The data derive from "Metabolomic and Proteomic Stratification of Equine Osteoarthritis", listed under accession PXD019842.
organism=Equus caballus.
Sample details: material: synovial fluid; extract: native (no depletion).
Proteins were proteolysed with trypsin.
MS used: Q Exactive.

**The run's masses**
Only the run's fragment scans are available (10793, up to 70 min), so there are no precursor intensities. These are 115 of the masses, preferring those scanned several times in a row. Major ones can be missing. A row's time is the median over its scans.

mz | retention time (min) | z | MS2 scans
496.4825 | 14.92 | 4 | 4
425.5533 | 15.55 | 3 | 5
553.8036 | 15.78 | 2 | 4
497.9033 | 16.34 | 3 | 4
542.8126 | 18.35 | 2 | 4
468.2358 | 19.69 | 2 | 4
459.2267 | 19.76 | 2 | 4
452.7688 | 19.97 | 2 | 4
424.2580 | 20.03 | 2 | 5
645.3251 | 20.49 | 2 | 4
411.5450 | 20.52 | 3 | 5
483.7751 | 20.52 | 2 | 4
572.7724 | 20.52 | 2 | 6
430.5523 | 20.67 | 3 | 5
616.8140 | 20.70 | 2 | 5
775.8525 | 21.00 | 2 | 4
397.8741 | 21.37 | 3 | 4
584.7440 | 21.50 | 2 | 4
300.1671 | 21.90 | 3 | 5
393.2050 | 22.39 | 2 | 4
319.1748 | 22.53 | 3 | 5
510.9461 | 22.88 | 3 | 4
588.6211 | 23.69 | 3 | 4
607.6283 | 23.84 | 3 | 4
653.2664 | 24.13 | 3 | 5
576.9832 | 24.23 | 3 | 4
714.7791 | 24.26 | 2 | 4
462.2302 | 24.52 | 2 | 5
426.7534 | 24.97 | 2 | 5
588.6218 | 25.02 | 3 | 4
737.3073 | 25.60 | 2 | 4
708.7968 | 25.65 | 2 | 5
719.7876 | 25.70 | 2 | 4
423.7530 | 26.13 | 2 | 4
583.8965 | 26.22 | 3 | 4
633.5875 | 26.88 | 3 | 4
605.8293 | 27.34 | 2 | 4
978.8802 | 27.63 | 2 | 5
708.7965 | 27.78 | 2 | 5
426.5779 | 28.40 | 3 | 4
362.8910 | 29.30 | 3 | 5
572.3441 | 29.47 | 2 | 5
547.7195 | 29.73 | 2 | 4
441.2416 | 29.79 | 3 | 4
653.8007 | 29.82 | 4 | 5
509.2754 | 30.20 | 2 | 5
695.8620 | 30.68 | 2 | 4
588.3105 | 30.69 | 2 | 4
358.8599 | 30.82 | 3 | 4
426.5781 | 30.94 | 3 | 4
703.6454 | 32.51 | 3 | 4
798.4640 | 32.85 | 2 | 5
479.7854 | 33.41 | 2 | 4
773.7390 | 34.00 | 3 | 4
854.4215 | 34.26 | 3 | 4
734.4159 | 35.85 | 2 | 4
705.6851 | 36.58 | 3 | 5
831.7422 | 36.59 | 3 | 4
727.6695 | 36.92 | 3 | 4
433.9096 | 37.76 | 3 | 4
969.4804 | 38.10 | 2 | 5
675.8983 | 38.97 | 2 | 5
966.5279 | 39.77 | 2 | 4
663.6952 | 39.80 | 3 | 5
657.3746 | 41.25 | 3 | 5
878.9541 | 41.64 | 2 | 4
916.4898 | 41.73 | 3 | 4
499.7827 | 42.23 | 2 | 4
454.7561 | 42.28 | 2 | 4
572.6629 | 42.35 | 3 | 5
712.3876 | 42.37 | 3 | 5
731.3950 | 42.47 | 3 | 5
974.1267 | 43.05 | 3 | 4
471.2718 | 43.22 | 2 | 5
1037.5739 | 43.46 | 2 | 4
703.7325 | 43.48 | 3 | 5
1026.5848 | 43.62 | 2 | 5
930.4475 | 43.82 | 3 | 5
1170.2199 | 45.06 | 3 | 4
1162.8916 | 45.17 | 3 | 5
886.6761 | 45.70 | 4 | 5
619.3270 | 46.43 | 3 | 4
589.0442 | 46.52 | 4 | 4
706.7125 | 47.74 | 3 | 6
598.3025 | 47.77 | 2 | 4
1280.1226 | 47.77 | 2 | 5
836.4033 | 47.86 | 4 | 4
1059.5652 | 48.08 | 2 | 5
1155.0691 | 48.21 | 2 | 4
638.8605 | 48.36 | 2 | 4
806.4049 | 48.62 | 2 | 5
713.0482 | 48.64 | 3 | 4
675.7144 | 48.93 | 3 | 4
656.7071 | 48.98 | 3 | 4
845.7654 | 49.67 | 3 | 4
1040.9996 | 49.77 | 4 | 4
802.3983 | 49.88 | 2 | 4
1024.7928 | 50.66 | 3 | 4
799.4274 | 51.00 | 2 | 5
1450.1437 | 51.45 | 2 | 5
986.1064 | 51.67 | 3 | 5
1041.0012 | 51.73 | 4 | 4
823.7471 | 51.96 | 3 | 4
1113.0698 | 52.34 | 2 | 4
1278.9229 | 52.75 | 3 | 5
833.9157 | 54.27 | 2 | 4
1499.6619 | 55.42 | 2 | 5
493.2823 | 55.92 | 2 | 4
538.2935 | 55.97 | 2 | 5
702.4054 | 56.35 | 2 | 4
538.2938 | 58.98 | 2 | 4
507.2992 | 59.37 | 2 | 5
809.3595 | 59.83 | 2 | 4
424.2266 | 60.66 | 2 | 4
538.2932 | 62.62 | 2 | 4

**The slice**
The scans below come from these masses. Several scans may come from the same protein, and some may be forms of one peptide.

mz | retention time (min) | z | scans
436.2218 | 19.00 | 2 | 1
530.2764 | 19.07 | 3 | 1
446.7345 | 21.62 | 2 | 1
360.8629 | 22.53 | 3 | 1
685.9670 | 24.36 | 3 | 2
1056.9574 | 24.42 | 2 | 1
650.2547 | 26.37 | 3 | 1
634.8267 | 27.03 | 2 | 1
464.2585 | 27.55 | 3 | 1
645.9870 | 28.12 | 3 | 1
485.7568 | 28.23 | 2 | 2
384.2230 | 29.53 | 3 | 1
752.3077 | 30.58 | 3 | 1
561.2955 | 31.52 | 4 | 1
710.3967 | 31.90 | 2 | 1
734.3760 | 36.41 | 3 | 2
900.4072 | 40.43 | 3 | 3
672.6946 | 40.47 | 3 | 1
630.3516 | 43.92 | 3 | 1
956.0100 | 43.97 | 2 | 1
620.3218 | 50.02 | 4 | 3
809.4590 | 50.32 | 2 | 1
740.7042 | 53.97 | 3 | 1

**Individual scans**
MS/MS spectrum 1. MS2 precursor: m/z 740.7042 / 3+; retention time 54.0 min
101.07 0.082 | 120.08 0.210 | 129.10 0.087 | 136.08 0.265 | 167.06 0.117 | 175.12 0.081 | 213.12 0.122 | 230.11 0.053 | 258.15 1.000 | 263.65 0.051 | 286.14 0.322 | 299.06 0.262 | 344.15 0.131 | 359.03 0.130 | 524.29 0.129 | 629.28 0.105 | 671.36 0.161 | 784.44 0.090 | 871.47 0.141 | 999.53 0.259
Hits:
1) GDILDDYVTTQGASLFTFTR - 0.90
Fragment annotation: 101.07 is Q immonium, 120.08 is F immonium, 136.08 is Y immonium, 175.12 is y(1), 230.11 is internal TQ, 258.15 is a(3), 286.14 is b(3), 344.15 is internal LDD, 524.29 is y(4), 629.28 is b(6), 671.36 is y(5), 784.44 is y(6), 871.47 is y(7), 999.53 is y(9)

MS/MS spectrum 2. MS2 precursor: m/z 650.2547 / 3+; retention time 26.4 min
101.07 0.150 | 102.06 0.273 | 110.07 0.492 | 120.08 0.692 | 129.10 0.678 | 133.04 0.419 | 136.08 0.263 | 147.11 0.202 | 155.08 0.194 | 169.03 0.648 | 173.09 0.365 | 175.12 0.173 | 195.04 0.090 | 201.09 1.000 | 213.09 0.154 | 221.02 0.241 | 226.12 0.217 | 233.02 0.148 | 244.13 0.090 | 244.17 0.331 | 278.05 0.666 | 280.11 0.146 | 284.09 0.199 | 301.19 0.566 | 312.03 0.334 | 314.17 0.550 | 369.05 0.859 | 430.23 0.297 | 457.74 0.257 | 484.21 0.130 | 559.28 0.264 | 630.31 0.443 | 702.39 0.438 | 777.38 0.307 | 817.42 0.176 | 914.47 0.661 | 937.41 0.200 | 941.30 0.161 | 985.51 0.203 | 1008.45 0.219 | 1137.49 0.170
Hits:
1) C(triox)C(cam)GAEDKEAC(cam)FAEEGPK - 0.90
Fragment annotation: 102.06 is E immonium, 120.08 is F immonium, 129.10 is y(1)-H2O, 133.04 is C(cam) immonium, 147.11 is y(1), 244.17 is y(2), 301.19 is y(3), 312.03 is b(2), 369.05 is b(3), 430.23 is y(4), 559.28 is y(5), 630.31 is y(6), 777.38 is y(7), 937.41 is y(8), 941.30 is b(8), 1008.45 is y(9), 1137.49 is y(10)

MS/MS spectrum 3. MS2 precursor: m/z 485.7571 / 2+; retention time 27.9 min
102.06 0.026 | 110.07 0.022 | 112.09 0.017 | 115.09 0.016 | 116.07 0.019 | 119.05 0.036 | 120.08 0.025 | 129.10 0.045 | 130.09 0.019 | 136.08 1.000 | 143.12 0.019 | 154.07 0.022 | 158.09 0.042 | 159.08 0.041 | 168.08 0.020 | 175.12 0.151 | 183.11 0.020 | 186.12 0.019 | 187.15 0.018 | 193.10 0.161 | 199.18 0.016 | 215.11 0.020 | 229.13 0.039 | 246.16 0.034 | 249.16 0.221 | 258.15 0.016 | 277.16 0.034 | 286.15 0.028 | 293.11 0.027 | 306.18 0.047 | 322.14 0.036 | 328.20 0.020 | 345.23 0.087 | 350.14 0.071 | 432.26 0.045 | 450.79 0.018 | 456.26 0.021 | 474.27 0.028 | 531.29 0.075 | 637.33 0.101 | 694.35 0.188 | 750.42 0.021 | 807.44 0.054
Hits:
1) (cam)-YLYEVAR - 0.35
2) YLYE(cam)VAR - 0.35
Fragment annotation (top candidate): 102.06 is E immonium, 112.09 is R-NH3 immonium, 136.08 is Y immonium, 158.09 is y(1)-NH3, 175.12 is y(1), 193.10 is a(1), 229.13 is y(2)-NH3, 246.16 is y(2), 249.16 is internal LY-CO, 277.16 is internal LY, 293.11 is internal YE, 306.18 is a(2), 328.20 is y(3)-NH3, 345.23 is y(3), 456.26 is y(4)-H2O, 474.27 is y(4), 637.33 is y(5), 750.42 is y(6)

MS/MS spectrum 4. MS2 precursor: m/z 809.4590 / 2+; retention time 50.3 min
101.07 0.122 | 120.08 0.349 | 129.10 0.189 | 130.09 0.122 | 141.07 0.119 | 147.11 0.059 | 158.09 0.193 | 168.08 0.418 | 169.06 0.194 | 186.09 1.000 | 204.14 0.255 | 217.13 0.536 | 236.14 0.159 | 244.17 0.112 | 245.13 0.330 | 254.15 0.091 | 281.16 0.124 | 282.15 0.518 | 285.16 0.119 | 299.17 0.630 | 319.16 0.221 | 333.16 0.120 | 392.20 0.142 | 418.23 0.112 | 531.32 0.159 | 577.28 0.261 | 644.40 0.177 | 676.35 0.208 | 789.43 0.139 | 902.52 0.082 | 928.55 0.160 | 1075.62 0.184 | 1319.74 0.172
Hits:
1) QGIPFFGQVLLVDGK - 0.99
Fragment annotation: 101.07 is a(1), 120.08 is F immonium, 129.10 is y(1)-H2O, 130.09 is y(1)-NH3, 147.11 is y(1), 158.09 is a(2), 168.08 is b(2)-H2O, 169.06 is b(2)-NH3, 186.09 is b(2), 204.14 is y(2), 217.13 is internal PF-CO, 245.13 is internal PF, 281.16 is b(3)-H2O, 282.15 is b(3)-NH3, 285.16 is internal GQV, 299.17 is b(3), 319.16 is y(3), 333.16 is internal FGQ, 392.20 is internal PFF, 418.23 is y(4), 531.32 is y(5), 577.28 is internal PFFGQ, 644.40 is y(6), 676.35 is internal PFFGQV, 928.55 is y(9), 1075.62 is y(10), 1319.74 is y(12)

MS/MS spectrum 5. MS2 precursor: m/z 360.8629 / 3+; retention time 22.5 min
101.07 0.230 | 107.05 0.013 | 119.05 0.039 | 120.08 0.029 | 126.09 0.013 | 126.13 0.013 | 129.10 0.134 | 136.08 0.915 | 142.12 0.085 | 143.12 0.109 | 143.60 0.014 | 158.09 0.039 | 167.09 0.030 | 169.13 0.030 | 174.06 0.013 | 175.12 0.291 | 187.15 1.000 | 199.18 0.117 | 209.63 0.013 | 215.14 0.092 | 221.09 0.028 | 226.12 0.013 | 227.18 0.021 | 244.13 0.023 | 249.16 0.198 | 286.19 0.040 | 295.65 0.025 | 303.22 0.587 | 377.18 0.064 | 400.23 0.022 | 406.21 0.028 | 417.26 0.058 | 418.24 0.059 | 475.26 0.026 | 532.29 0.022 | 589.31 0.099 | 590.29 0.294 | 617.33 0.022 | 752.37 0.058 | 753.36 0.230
Hits:
1) TLIYGDDKR - 0.99
Fragment annotation: 136.08 is Y immonium, 143.60 is y(2)-NH3++, 158.09 is y(1)-NH3, 175.12 is y(1), 187.15 is a(2), 199.18 is internal LI-CO, 209.63 is y(3)++, 215.14 is b(2), 221.09 is internal YG, 227.18 is internal LI, 244.13 is internal DK, 286.19 is y(2)-NH3, 295.65 is y(5)++, 303.22 is y(2), 377.18 is y(6)++, 400.23 is y(3)-H2O, 418.24 is y(3), 590.29 is y(5), 753.36 is y(6)

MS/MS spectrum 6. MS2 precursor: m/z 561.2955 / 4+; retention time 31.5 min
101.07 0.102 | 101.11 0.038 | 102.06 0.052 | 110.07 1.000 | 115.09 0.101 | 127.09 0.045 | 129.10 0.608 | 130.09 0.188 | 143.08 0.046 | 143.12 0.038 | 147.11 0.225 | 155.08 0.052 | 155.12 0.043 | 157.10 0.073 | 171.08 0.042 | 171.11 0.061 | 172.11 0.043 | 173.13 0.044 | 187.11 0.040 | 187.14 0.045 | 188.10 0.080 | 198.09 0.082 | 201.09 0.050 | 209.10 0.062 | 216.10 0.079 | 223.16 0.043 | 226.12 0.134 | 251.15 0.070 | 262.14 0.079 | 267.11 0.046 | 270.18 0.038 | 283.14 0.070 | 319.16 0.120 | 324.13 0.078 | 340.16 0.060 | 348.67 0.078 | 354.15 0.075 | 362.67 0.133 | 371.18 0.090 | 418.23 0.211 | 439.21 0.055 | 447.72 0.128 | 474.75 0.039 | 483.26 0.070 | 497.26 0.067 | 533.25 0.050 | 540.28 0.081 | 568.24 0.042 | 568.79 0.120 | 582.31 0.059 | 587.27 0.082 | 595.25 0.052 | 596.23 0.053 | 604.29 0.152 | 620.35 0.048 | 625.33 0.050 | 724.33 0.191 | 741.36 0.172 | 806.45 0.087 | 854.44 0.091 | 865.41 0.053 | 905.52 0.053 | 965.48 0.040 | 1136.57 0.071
Hits:
1) KAEEEHLGVLGPQLHADVGDK - 0.99
Fragment annotation: 101.07 is Q immonium, 101.11 is a(1), 102.06 is E immonium, 110.07 is H immonium, 127.09 is internal GP-CO, 129.10 is y(1)-H2O, 130.09 is y(1)-NH3, 143.12 is internal LG-CO, 147.11 is y(1), 155.08 is internal GP, 157.10 is internal GV, 171.11 is internal LG, 201.09 is internal AE, 209.10 is internal HA, 223.16 is internal HL-CO, 226.12 is internal PQ, 251.15 is internal HL, 262.14 is y(2), 267.11 is internal EH, 270.18 is internal LGV, 283.14 is internal GPQ, 319.16 is y(3), 324.13 is internal HAD, 354.15 is b(6)-NH3++, 362.67 is b(6)++, 371.18 is y(7)++, 418.23 is y(4), 439.21 is b(8)-NH3++, 447.72 is b(8)++, 497.26 is b(9)++, 533.25 is y(5), 540.28 is y(10)++, 568.79 is y(11)++, 582.31 is b(11)++, 587.27 is b(5), 604.29 is y(6), 625.33 is y(12)++, 724.33 is b(6), 741.36 is y(7), 854.44 is y(8), 965.48 is y(9)-NH3, 1136.57 is y(11)

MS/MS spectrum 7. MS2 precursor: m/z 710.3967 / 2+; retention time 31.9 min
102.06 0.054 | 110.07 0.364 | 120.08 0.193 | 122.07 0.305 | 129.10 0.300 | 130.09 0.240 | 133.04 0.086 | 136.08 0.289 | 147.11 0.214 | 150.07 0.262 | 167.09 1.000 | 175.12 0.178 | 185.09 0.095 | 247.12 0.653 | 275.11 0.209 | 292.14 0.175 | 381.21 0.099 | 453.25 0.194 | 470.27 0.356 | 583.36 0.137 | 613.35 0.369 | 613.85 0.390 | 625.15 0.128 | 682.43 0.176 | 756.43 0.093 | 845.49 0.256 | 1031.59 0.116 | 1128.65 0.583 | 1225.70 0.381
Hits: no reliable match

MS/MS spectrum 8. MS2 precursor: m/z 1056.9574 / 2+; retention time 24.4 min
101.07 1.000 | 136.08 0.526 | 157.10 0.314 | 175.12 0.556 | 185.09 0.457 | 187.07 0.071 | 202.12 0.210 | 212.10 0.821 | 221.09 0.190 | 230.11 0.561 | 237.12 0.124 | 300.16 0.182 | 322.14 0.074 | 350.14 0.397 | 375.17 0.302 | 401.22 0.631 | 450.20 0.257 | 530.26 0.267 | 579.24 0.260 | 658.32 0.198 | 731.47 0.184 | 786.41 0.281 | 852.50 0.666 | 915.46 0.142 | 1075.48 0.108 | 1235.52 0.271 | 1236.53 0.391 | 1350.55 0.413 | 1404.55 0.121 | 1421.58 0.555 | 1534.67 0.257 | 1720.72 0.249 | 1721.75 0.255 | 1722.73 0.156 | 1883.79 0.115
Hits:
1) (cam)-ATYGELADC(cam)C(cam)EKQEPER - 0.75
Fragment annotation: 101.07 is a(1), 136.08 is Y immonium, 175.12 is y(1), 187.07 is internal GE, 202.12 is a(2), 212.10 is b(2)-H2O, 221.09 is internal YG, 230.11 is b(2), 300.16 is internal GEL, 322.14 is internal TYG, 350.14 is internal YGE, 375.17 is b(3)-H2O, 401.22 is y(3), 450.20 is b(4), 530.26 is y(4), 579.24 is b(5), 658.32 is y(5), 786.41 is y(6), 915.46 is y(7), 1075.48 is y(8), 1235.52 is y(9), 1236.53 is y(9) 13C, 1350.55 is y(10), 1404.55 is y(11)-NH3, 1421.58 is y(11), 1534.67 is y(12), 1720.72 is y(14), 1883.79 is y(15)

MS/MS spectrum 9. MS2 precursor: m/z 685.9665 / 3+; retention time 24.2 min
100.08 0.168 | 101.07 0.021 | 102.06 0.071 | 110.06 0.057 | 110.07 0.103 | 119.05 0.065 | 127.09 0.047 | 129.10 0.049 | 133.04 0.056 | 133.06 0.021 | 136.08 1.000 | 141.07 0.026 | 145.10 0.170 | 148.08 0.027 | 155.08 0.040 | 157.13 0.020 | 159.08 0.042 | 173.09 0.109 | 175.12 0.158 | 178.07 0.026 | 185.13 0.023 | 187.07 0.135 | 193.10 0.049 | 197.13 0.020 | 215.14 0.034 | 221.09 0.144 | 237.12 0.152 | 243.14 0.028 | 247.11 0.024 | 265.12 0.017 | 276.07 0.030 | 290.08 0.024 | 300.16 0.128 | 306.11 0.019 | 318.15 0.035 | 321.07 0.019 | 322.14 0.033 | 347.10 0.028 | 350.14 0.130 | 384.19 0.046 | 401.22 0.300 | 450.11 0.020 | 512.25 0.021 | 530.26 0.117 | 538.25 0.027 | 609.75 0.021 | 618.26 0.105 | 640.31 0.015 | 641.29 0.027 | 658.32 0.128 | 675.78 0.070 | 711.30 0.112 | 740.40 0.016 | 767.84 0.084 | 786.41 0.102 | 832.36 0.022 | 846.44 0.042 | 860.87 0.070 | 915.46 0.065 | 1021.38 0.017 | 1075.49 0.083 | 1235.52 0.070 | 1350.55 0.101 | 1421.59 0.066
Hits:
1) ATYGELADC(cam)C(cam)EKQEPER - 0.99
Fragment annotation: 101.07 is Q immonium, 102.06 is E immonium, 133.04 is C(cam) immonium, 136.08 is Y immonium, 145.10 is a(2), 155.08 is b(2)-H2O, 157.13 is internal LA-CO, 159.08 is internal GE-CO, 173.09 is b(2), 175.12 is y(1), 185.13 is internal LA, 187.07 is internal GE, 193.10 is internal YG-CO, 215.14 is internal EL-CO, 221.09 is internal YG, 237.12 is internal TY-CO, 243.14 is internal EL, 247.11 is internal TY-H2O, 265.12 is internal TY, 276.07 is internal DC(cam), 290.08 is internal C(cam)E, 300.16 is internal GEL, 318.15 is b(3)-H2O, 321.07 is internal C(cam)C(cam), 322.14 is internal TYG, 347.10 is internal ADC(cam), 350.14 is internal YGE, 384.19 is y(3)-NH3, 401.22 is y(3), 450.11 is internal C(cam)C(cam)E, 512.25 is y(4)-H2O, 530.26 is y(4), 538.25 is y(8)++, 609.75 is y(9)-NH3++, 618.26 is y(9)++, 640.31 is y(5)-H2O, 641.29 is y(5)-NH3, 658.32 is y(5), 675.78 is y(10)++, 711.30 is y(11)++, 767.84 is y(12)++, 786.41 is y(6), 832.36 is y(13)++, 860.87 is y(14)++, 915.46 is y(7), 1075.49 is y(8), 1235.52 is y(9), 1350.55 is y(10), 1421.59 is y(11)

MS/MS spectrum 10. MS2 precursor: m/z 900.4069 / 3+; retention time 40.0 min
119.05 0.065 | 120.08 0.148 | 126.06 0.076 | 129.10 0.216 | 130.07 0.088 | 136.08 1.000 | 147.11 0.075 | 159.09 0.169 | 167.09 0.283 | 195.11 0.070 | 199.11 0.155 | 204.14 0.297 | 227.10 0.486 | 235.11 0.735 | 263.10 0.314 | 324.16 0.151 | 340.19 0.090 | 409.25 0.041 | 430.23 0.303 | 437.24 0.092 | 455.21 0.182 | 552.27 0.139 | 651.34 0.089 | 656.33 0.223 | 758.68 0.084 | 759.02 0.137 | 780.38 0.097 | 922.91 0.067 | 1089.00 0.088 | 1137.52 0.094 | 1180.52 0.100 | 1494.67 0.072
Hits:
1) DFYPPEIDVEWQSNEH(cam)PEPEGK - 0.30
2) DFYPPEIDVEWQSNE(cam)HPEPEGK - 0.10
Fragment annotation (top candidate): 120.08 is F immonium, 129.10 is y(1)-H2O, 136.08 is Y immonium, 147.11 is y(1), 159.09 is W immonium, 167.09 is y(3)++, 195.11 is internal PP, 199.11 is internal PE-CO, 204.14 is y(2), 227.10 is internal PE, 235.11 is a(2), 263.10 is b(2), 324.16 is internal PPE, 340.19 is internal PEI, 430.23 is y(4), 437.24 is internal PPEI, 455.21 is internal PEID, 552.27 is internal PPEID, 651.34 is internal PPEIDV, 656.33 is y(6), 758.68 is y(19)+++, 759.02 is y(19)+++ 13C, 1089.00 is y(18)++, 1137.52 is y(19)++, 1180.52 is y(10), 1494.67 is y(12)

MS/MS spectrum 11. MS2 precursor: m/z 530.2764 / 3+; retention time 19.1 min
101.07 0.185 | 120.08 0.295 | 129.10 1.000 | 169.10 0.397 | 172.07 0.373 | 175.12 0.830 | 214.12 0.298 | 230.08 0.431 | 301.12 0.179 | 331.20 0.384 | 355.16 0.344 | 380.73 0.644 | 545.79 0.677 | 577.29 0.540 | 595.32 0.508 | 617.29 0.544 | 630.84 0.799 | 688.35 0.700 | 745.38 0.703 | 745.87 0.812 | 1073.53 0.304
Hits:
1) VNDAVTNDRVQTTR - 0.99
Fragment annotation: 101.07 is Q immonium, 175.12 is y(1), 214.12 is b(2), 230.08 is internal ND, 301.12 is internal NDA, 380.73 is y(6)++, 545.79 is y(9)++, 595.32 is y(10)++, 630.84 is y(11)++, 688.35 is y(12)++, 745.38 is y(13)++, 745.87 is y(13)++ 13C, 1073.53 is y(9)-NH3

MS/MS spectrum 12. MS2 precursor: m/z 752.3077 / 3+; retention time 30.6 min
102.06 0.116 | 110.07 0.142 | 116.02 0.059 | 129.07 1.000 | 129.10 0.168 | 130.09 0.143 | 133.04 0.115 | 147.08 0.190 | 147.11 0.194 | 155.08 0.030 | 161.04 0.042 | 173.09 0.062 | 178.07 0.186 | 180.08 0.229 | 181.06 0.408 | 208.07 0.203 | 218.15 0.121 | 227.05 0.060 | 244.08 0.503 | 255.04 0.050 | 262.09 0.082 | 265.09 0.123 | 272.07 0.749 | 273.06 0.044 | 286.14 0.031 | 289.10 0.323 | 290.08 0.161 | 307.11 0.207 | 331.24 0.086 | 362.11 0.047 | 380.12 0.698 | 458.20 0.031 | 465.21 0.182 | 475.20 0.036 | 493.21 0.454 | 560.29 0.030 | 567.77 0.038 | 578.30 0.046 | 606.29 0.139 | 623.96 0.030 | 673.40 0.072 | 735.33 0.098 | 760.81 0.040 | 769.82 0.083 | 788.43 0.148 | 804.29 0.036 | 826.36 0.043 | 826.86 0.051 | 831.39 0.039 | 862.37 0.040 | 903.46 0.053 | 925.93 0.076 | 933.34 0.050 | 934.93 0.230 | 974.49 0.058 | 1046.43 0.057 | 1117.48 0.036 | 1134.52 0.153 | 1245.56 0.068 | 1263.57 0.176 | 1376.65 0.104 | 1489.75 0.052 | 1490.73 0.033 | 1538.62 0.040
Hits: unassigned

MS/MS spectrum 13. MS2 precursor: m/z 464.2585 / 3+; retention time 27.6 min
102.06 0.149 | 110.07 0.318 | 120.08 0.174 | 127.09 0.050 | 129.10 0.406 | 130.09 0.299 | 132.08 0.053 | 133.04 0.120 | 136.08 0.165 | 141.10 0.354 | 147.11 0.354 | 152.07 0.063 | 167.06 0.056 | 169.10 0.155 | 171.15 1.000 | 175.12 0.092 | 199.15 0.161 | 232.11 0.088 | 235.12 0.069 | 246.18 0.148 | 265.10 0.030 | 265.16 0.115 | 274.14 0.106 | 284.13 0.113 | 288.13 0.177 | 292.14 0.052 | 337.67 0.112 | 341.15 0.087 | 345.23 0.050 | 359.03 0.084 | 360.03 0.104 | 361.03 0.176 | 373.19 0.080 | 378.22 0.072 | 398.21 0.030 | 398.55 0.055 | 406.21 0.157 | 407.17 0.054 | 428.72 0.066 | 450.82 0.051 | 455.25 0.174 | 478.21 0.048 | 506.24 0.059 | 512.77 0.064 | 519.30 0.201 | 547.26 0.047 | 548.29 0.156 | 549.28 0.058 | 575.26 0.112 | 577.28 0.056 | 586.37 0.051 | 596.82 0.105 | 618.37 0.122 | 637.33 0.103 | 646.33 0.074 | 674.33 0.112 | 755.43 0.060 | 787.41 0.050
Hits:
1) VVPADGPHVIC(cam)VK - 0.99
Fragment annotation: 110.07 is H immonium, 129.10 is y(1)-H2O, 130.09 is y(1)-NH3, 133.04 is C(cam) immonium, 141.10 is internal PA-CO, 147.11 is y(1), 169.10 is internal PA, 171.15 is a(2), 199.15 is b(2), 235.12 is internal PH, 246.18 is y(2), 284.13 is internal PAD, 292.14 is internal GPH, 341.15 is internal PADG, 373.19 is internal VIC(cam), 378.22 is y(6)++, 398.21 is y(11)+++, 406.21 is y(3), 407.17 is internal DGPH, 455.25 is y(8)++, 512.77 is y(9)++, 519.30 is y(4), 548.29 is y(10)++, 575.26 is internal PADGPH, 596.82 is y(11)++, 618.37 is y(5), 755.43 is y(6)

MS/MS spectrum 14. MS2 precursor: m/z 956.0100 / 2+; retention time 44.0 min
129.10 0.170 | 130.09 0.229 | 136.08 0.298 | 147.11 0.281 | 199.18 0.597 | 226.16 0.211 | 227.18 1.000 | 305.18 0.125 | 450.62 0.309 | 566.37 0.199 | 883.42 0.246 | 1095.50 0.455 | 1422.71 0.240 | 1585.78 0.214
Hits:
1) LLVYTILPDGEVVGDSAK, carrying a sodium ion in place of a proton (+21.982 Da) at an undetermined site - 0.40
Fragment annotation: 129.10 is y(1)-H2O, 130.09 is y(1)-NH3, 136.08 is Y immonium, 147.11 is y(1), 199.18 is a(2), 227.18 is b(2), 305.18 is y(3), 883.42 is y(9), 1095.50 is y(11), 1422.71 is y(14), 1585.78 is y(15)

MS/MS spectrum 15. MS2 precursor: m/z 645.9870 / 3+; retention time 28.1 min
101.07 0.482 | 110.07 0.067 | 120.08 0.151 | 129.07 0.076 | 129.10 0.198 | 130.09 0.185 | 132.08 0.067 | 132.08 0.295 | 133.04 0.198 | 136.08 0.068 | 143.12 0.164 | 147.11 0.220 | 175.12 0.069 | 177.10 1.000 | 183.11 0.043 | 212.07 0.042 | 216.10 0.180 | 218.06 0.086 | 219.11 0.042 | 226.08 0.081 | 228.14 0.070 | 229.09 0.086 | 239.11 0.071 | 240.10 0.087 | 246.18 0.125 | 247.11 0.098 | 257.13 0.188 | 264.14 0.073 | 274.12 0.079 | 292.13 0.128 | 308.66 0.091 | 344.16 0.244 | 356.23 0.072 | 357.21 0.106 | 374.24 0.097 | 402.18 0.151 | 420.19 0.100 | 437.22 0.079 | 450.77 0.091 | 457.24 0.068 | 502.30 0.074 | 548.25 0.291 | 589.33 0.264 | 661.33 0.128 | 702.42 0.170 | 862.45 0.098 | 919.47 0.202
Hits:
1) (cam)-FSQQLNNQGC(cam)LSQQVK - 0.75
Fragment annotation: 101.07 is Q immonium, 120.08 is F immonium, 129.10 is y(1)-H2O, 130.09 is y(1)-NH3, 133.04 is C(cam) immonium, 147.11 is y(1), 177.10 is a(1), 216.10 is internal SQ, 218.06 is internal GC(cam), 228.14 is internal LN, 229.09 is internal NN, 246.18 is y(2), 257.13 is internal QQ, 264.14 is a(2), 274.12 is b(2)-H2O, 292.13 is b(2), 344.16 is internal SQQ, 356.23 is y(3)-H2O, 357.21 is y(3)-NH3, 374.24 is y(3), 402.18 is b(3)-H2O, 420.19 is b(3), 457.24 is internal SQQL, 502.30 is y(4), 548.25 is b(4), 589.33 is y(5), 661.33 is b(5), 702.42 is y(6), 862.45 is y(7), 919.47 is y(8)

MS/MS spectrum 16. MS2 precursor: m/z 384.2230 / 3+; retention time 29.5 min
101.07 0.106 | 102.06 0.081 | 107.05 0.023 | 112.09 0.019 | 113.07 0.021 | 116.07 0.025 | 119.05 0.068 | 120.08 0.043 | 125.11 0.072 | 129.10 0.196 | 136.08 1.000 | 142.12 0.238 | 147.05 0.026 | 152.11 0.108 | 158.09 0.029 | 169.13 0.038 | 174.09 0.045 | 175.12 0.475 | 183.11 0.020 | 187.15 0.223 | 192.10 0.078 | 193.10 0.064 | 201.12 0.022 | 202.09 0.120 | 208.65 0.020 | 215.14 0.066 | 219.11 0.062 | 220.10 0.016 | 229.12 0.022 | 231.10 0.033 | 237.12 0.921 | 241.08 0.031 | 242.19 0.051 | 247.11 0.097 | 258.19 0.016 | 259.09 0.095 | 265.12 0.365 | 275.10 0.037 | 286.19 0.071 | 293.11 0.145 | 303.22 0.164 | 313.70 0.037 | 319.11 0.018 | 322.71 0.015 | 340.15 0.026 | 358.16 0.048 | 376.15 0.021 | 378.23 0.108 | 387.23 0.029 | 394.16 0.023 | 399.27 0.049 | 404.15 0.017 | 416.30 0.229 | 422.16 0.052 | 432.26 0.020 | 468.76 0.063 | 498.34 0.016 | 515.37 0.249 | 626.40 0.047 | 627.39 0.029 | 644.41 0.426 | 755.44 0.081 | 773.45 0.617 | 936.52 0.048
Hits:
1) LTYEEVLKR - 0.99
Fragment annotation: 102.06 is E immonium, 112.09 is R-NH3 immonium, 136.08 is Y immonium, 158.09 is y(1)-NH3, 175.12 is y(1), 187.15 is a(2), 201.12 is internal EV-CO, 208.65 is y(3)++, 215.14 is b(2), 229.12 is internal EV, 231.10 is internal EE-CO, 237.12 is internal TY-CO, 241.08 is internal EE-H2O, 242.19 is internal LK, 247.11 is internal TY-H2O, 258.19 is y(4)++, 259.09 is internal EE, 265.12 is internal TY, 275.10 is internal YE-H2O, 286.19 is y(2)-NH3, 293.11 is internal YE, 303.22 is y(2), 313.70 is y(5)-H2O++, 322.71 is y(5)++, 340.15 is internal EEV-H2O, 358.16 is internal EEV, 376.15 is internal TYE-H2O, 378.23 is y(6)-H2O++, 387.23 is y(6)++, 394.16 is internal TYE, 399.27 is y(3)-NH3, 404.15 is internal YEE-H2O, 416.30 is y(3), 422.16 is internal YEE, 468.76 is y(7)++, 498.34 is y(4)-NH3, 515.37 is y(4), 626.40 is y(5)-H2O, 627.39 is y(5)-NH3, 644.41 is y(5), 755.44 is y(6)-H2O, 773.45 is y(6), 936.52 is y(7)

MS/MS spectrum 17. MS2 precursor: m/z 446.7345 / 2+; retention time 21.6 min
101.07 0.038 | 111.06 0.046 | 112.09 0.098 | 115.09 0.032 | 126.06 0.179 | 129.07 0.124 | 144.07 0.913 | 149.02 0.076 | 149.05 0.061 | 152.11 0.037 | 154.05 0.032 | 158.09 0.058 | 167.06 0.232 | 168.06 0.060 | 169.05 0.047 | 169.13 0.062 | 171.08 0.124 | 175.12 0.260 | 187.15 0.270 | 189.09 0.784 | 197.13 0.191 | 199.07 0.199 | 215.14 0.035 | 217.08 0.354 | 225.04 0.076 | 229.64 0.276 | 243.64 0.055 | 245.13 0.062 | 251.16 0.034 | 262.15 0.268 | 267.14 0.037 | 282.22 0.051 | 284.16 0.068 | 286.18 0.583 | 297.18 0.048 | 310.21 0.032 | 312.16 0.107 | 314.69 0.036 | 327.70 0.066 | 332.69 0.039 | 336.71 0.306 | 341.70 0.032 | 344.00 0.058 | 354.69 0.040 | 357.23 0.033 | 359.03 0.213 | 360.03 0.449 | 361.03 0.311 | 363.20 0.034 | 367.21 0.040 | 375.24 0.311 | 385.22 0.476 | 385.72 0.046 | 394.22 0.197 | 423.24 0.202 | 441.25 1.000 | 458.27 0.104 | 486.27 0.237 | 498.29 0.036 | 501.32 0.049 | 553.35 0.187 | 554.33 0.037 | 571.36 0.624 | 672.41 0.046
Hits: unassigned

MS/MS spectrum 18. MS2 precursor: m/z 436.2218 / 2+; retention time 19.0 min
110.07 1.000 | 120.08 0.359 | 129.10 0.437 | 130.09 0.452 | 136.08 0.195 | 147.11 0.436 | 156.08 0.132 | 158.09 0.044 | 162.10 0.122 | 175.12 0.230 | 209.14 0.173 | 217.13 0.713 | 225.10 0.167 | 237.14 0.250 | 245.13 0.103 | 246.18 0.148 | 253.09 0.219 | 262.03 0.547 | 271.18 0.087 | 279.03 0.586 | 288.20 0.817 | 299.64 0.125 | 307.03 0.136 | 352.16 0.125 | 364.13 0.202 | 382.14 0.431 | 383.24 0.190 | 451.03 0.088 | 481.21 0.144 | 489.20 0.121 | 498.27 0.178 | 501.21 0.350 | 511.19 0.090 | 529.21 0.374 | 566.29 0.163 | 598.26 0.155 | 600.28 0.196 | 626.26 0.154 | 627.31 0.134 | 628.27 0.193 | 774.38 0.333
Hits:
1) PFEDHVK - 0.99
Fragment annotation: 110.07 is H immonium, 120.08 is F immonium, 129.10 is y(1)-H2O, 130.09 is y(1)-NH3, 147.11 is y(1), 217.13 is a(2), 245.13 is b(2), 246.18 is y(2), 352.16 is internal DHV, 364.13 is internal EDH-H2O, 382.14 is internal EDH, 383.24 is y(3), 481.21 is internal EDHV, 489.20 is b(4), 498.27 is y(4), 529.21 is internal FEDH, 598.26 is a(5), 626.26 is b(5), 627.31 is y(5), 774.38 is y(6)

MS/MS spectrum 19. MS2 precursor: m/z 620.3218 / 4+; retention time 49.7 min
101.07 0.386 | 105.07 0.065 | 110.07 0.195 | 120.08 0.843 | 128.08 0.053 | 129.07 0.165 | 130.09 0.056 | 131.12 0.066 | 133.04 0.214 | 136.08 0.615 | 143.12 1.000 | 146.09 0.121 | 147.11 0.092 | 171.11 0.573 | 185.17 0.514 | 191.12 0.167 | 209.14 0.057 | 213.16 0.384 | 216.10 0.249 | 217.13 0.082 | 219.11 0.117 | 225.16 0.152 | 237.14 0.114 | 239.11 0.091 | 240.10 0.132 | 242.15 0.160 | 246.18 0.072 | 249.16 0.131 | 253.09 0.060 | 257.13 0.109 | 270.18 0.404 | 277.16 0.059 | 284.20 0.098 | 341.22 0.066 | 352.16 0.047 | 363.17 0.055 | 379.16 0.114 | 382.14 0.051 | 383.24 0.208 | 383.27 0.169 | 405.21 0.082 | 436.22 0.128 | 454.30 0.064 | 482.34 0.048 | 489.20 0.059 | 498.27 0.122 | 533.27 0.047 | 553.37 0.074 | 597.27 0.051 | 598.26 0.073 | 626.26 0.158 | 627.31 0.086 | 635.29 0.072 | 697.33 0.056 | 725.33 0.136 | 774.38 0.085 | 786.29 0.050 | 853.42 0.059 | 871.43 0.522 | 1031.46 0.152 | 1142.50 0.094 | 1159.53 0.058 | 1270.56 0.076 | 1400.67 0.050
Against scan 18, the neutral mass is about 1606.83 Da heavier. Recurring here: scan 18's y(1), y(2), y(3), y(4), y(5) and y(6).
Hits:
1) GLVLVAFSQYLQQC(cam)PFEDHVK - 0.99
Fragment annotation: 101.07 is Q immonium, 110.07 is H immonium, 120.08 is F immonium, 130.09 is y(1)-NH3, 133.04 is C(cam) immonium, 136.08 is Y immonium, 143.12 is a(2), 147.11 is y(1), 171.11 is b(2), 185.17 is internal LV-CO, 191.12 is internal AF-CO, 209.14 is internal HV-CO, 213.16 is internal LV, 216.10 is internal SQ, 219.11 is internal AF, 237.14 is internal HV, 242.15 is internal LQ, 246.18 is y(2), 249.16 is internal YL-CO, 253.09 is internal DH, 257.13 is internal QQ, 270.18 is b(3), 277.16 is internal YL, 284.20 is internal LVA, 352.16 is internal DHV, 363.17 is internal FSQ, 379.16 is internal SQY, 382.14 is internal EDH, 383.24 is y(3), 383.27 is b(4), 405.21 is internal QYL, 436.22 is y(7)++, 482.34 is b(5), 489.20 is internal PFED, 498.27 is y(4), 533.27 is internal QYLQ, 553.37 is b(6), 626.26 is internal PFEDH, 627.31 is y(5), 635.29 is y(10)-H2O++, 725.33 is internal PFEDHV, 774.38 is y(6), 853.42 is y(7)-H2O, 871.43 is y(7), 1031.46 is y(8), 1142.50 is y(9)-NH3, 1159.53 is y(9), 1270.56 is y(10)-NH3, 1400.67 is y(11)

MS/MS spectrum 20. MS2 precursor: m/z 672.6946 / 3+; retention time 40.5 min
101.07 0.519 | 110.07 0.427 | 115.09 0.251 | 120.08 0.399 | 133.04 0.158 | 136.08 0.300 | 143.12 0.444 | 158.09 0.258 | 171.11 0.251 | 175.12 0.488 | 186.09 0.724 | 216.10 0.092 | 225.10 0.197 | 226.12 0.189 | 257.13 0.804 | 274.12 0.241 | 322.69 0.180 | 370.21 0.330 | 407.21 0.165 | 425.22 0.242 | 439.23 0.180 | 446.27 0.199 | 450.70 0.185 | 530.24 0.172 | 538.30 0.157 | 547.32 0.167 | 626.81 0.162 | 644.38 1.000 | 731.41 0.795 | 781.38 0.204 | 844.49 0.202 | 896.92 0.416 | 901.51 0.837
Hits:
1) (cam)-AGALC(cam)LSSGAGLGLSPTASLR - 0.75
Fragment annotation: 101.07 is a(1), 133.04 is C(cam) immonium, 143.12 is internal GL-CO, 158.09 is a(2), 171.11 is internal GL, 175.12 is y(1), 186.09 is b(2), 216.10 is internal SGA, 257.13 is b(3), 274.12 is internal LC(cam), 322.69 is y(6)++, 370.21 is b(4), 446.27 is y(4), 530.24 is b(5), 547.32 is y(5), 644.38 is y(6), 731.41 is y(7), 844.49 is y(8), 901.51 is y(9)

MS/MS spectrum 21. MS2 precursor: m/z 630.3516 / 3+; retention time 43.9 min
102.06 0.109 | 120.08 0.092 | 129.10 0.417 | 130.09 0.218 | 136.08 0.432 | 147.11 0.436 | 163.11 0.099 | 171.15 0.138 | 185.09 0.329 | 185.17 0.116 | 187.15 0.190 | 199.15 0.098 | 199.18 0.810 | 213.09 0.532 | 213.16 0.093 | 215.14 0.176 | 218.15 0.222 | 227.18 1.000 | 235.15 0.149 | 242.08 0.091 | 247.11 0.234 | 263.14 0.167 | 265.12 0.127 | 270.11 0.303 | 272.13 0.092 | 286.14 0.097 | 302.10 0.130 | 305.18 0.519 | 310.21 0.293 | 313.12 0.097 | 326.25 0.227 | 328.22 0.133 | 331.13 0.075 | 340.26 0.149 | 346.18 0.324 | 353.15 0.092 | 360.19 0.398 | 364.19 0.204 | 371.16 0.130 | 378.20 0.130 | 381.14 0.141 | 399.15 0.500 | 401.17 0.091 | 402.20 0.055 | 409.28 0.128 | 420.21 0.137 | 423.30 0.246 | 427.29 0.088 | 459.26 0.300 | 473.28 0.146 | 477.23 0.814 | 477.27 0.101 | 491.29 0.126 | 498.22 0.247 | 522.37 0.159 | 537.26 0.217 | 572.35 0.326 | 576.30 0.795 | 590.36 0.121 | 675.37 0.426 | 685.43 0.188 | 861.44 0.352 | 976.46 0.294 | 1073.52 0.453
Hits:
1) LLVYTILPDGEVVGDSAK - 0.98
Fragment annotation: 102.06 is E immonium, 129.10 is y(1)-H2O, 130.09 is y(1)-NH3, 136.08 is Y immonium, 147.11 is y(1), 171.15 is internal VV-CO, 185.09 is internal PD-CO, 185.17 is internal LV-CO, 187.15 is internal TI-CO, 199.15 is internal VV, 199.18 is a(2), 213.09 is internal PD, 213.16 is internal LV, 215.14 is internal TI, 218.15 is y(2), 227.18 is b(2), 235.15 is internal VY-CO, 247.11 is internal YT-H2O, 263.14 is internal VY, 265.12 is internal YT, 270.11 is internal PDG, 272.13 is internal VGD, 286.14 is internal GEV, 302.10 is internal DGE, 305.18 is y(3), 310.21 is internal TIL-H2O, 326.25 is b(3), 328.22 is internal TIL, 331.13 is internal GDSA, 346.18 is internal VYT-H2O, 360.19 is internal YTI-H2O, 364.19 is internal VYT, 378.20 is internal YTI, 399.15 is internal PDGE, 401.17 is internal DGEV, 402.20 is y(4)-H2O, 420.21 is y(4), 477.23 is y(5), 477.27 is internal LVYT, 491.29 is internal YTIL, 498.22 is internal PDGEV, 537.26 is y(11)++, 572.35 is b(5)-H2O, 576.30 is y(6), 590.36 is b(5), 675.37 is y(7), 685.43 is b(6)-H2O, 861.44 is y(9), 976.46 is y(10), 1073.52 is y(11)

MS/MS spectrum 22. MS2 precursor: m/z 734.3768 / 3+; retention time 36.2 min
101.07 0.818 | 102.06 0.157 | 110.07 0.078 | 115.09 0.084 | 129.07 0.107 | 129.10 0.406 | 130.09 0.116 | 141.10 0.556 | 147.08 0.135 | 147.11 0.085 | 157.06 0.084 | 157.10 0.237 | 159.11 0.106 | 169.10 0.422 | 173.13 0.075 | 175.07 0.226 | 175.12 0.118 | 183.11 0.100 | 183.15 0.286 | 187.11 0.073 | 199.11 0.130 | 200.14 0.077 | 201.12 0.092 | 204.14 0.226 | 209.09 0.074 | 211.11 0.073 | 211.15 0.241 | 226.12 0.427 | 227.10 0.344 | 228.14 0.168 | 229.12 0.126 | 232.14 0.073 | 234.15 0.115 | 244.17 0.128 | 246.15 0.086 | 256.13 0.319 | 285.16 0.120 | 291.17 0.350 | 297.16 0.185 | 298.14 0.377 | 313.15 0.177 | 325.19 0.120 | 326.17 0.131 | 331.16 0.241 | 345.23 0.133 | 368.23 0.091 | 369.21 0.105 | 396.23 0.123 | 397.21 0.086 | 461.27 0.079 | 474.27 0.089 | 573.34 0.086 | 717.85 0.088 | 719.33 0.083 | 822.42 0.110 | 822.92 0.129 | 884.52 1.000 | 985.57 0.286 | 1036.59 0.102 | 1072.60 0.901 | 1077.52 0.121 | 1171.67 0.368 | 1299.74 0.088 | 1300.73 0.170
Hits: none found

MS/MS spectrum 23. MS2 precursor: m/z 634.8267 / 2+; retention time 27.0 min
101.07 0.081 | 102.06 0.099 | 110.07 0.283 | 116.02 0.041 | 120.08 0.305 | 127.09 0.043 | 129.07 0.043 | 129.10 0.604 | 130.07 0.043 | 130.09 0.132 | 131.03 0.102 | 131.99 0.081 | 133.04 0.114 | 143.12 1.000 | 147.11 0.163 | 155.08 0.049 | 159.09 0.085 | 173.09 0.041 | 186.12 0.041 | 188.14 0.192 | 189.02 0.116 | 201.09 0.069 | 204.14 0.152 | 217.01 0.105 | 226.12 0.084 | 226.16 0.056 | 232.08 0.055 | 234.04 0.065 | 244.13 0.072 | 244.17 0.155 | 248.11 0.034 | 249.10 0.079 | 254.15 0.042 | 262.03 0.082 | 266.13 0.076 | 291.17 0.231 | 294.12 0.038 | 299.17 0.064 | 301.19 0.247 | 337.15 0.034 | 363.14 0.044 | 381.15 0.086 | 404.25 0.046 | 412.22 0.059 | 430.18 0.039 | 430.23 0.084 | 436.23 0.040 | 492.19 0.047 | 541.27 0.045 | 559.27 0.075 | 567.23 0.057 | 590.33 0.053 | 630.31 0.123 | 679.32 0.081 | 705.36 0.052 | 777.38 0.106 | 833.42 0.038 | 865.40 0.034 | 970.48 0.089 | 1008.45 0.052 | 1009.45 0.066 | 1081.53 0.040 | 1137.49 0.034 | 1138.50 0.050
Hits:
1) (cam)-IQHQDWLSGK - 0.75
Fragment annotation: 101.07 is Q immonium, 110.07 is H immonium, 129.10 is y(1)-H2O, 130.09 is y(1)-NH3, 143.12 is a(1), 147.11 is y(1), 159.09 is W immonium, 186.12 is y(2)-H2O, 204.14 is y(2), 291.17 is y(3), 299.17 is b(2), 381.15 is internal HQD, 404.25 is y(4), 430.18 is internal QDW, 436.23 is b(3), 567.23 is internal HQDW, 590.33 is y(5), 679.32 is b(5), 705.36 is y(6), 833.42 is y(7), 865.40 is b(6), 970.48 is y(8)

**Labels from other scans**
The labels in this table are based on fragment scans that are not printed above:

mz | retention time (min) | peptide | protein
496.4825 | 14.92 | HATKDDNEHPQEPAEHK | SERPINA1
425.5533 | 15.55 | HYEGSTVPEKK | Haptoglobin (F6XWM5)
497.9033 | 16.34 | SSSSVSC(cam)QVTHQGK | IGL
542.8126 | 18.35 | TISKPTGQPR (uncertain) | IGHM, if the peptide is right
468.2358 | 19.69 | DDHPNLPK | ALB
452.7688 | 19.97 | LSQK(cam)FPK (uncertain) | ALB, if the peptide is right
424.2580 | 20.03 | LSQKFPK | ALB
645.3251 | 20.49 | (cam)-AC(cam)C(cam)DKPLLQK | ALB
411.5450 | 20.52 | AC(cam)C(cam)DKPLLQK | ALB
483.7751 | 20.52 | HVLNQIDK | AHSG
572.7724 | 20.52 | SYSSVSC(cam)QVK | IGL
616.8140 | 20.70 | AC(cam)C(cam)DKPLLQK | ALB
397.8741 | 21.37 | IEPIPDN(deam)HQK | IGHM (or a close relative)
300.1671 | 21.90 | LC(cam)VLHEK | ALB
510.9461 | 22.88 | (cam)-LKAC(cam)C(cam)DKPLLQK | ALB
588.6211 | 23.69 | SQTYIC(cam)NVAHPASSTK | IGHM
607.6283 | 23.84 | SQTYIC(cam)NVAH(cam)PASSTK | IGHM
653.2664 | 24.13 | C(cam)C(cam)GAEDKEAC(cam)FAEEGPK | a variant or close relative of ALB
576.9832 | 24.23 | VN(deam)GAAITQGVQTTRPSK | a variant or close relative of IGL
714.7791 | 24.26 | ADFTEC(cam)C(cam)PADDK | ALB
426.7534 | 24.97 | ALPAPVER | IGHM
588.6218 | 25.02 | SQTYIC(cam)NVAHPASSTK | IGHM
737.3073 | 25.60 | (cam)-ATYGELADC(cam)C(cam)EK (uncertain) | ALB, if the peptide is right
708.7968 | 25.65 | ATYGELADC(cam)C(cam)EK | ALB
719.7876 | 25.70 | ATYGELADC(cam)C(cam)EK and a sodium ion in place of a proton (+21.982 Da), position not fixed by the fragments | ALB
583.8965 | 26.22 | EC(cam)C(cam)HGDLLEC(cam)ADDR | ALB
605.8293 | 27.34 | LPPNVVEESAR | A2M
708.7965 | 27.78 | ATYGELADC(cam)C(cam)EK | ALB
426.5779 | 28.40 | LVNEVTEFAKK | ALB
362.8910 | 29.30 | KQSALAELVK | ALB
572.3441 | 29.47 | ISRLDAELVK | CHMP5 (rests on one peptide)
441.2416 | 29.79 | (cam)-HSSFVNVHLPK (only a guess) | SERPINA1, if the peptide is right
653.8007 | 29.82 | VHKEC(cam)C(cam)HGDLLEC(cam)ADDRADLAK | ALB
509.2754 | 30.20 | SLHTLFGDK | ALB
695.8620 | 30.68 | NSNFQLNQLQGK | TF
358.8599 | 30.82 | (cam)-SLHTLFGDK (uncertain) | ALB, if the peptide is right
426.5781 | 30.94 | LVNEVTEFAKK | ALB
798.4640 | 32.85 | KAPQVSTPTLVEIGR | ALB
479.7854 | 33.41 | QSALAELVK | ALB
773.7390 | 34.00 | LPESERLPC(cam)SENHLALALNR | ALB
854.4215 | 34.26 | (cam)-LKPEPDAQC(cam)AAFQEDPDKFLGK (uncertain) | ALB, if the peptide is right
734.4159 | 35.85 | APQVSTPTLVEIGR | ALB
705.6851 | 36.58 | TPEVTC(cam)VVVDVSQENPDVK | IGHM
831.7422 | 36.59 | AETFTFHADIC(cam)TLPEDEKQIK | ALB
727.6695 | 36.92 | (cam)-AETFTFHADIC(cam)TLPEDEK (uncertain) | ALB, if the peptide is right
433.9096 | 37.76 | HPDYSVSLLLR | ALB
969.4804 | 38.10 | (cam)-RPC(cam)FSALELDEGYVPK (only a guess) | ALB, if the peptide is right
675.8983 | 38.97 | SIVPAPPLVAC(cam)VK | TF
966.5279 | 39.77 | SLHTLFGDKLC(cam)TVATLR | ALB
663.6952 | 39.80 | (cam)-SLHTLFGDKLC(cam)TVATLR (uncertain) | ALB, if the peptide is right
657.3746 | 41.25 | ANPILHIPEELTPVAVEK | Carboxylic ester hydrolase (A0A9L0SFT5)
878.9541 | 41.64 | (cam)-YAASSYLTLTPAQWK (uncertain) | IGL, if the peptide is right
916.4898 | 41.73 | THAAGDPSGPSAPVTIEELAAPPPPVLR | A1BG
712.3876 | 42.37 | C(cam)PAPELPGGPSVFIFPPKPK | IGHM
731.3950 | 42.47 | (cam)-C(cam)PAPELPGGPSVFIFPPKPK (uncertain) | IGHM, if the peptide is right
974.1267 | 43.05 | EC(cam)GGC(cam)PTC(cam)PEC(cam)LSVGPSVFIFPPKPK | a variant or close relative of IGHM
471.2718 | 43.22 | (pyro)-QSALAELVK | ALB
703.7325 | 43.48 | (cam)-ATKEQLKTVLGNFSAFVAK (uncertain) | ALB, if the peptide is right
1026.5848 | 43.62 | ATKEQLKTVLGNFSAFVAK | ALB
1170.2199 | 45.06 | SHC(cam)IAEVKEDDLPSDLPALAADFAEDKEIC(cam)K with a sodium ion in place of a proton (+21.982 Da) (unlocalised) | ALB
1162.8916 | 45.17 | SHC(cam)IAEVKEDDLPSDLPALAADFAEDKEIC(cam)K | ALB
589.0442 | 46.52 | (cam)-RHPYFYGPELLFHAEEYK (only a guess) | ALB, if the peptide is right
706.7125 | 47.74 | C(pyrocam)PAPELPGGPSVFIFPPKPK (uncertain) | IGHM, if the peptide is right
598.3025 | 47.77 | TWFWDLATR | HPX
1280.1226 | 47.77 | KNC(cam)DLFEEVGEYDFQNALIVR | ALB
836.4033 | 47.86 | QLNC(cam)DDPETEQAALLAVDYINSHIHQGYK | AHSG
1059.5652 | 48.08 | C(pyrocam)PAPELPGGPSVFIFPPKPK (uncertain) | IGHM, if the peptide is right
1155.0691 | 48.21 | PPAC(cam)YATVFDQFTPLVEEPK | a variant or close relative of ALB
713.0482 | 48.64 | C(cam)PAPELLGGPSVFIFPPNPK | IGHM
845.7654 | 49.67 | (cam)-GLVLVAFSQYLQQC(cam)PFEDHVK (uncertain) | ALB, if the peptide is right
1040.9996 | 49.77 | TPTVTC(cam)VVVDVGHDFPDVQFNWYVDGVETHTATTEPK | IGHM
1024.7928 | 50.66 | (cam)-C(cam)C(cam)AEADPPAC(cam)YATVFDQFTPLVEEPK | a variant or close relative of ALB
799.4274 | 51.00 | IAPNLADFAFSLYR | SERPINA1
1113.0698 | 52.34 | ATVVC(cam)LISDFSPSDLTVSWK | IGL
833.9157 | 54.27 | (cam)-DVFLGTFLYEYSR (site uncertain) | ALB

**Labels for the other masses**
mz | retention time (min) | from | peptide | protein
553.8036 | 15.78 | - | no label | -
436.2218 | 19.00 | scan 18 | PFEDHVK | ALB
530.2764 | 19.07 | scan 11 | VNDAVTNDRVQTTR | IGL
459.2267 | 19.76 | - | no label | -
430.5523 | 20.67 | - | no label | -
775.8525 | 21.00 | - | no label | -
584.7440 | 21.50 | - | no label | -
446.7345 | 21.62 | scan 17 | no label | -
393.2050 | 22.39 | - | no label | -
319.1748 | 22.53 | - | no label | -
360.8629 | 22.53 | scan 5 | TLIYGDDKR | IGL (or a close relative)
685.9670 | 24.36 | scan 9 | ATYGELADC(cam)C(cam)EKQEPER | ALB
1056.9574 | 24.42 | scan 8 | (cam)-ATYGELADC(cam)C(cam)EKQEPER (uncertain) | ALB, if the peptide is right
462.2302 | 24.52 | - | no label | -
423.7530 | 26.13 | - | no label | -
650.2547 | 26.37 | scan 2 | C(triox)C(cam)GAEDKEAC(cam)FAEEGPK | a variant or close relative of ALB
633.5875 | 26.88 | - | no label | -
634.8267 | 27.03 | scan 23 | (cam)-IQHQDWLSGK (uncertain) | IGHM, if the peptide is right
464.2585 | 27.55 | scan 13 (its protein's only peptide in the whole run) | VVPADGPHVIC(cam)VK | Serotransferrin (A0A5F5PPA5) (rests on one peptide)
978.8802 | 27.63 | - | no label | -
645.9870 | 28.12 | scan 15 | (cam)-FSQQLNNQGC(cam)LSQQVK (uncertain) | A2M, if the peptide is right
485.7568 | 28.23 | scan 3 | (cam)-YLYEVAR (only a guess) | ALB, if the peptide is right
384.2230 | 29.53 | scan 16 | LTYEEVLKR | ITIH1
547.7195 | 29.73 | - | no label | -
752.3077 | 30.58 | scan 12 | no label | -
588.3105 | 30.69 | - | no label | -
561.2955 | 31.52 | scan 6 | KAEEEHLGVLGPQLHADVGDK | Ceruloplasmin (F6PQ46)
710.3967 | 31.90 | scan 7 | no label | -
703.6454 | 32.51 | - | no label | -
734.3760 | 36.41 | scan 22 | no label | -
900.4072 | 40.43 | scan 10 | DFYPPEIDVEWQSNEH(cam)PEPEGK (only a guess) | IGHM, if the peptide is right
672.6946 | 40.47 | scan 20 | (cam)-AGALC(cam)LSSGAGLGLSPTASLR (uncertain) | A2M, if the peptide is right
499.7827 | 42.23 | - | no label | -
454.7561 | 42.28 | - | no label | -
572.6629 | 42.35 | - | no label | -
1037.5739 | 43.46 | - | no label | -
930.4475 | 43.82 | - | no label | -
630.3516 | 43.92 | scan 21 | LLVYTILPDGEVVGDSAK | A2M
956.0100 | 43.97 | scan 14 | LLVYTILPDGEVVGDSAK with a sodium ion in place of a proton (+21.982 Da); the site is not settled (only a guess) | A2M, if the peptide is right
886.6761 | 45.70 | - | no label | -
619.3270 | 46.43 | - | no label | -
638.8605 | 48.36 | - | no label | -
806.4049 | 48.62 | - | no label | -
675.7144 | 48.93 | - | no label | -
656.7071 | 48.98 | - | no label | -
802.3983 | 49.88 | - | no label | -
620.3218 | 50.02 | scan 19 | GLVLVAFSQYLQQC(cam)PFEDHVK | ALB
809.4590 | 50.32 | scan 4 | QGIPFFGQVLLVDGK | A2M
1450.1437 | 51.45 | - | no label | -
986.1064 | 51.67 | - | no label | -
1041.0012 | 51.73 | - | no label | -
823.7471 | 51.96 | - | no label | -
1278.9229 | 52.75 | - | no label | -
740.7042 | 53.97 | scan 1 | GDILDDYVTTQGASLFTFTR | PLG
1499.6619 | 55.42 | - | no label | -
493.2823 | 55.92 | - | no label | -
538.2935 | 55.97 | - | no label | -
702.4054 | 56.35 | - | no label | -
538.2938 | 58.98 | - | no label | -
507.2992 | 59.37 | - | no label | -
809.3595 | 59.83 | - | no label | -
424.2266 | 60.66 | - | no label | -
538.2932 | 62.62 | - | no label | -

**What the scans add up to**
- Scans 2, 9, 18 and 19: 4 peptides of Albumin (ALB, P35747) or of its close relatives. Scans 3 and 8 may belong here too.
- Scans 4 and 21: 2 peptides of Alpha-2-macroglobulin (A2M, F6RI47). These scans cover residues 361-375 and 540-557 of its 1476 residues. Scans 14, 15 and 20 may belong here too.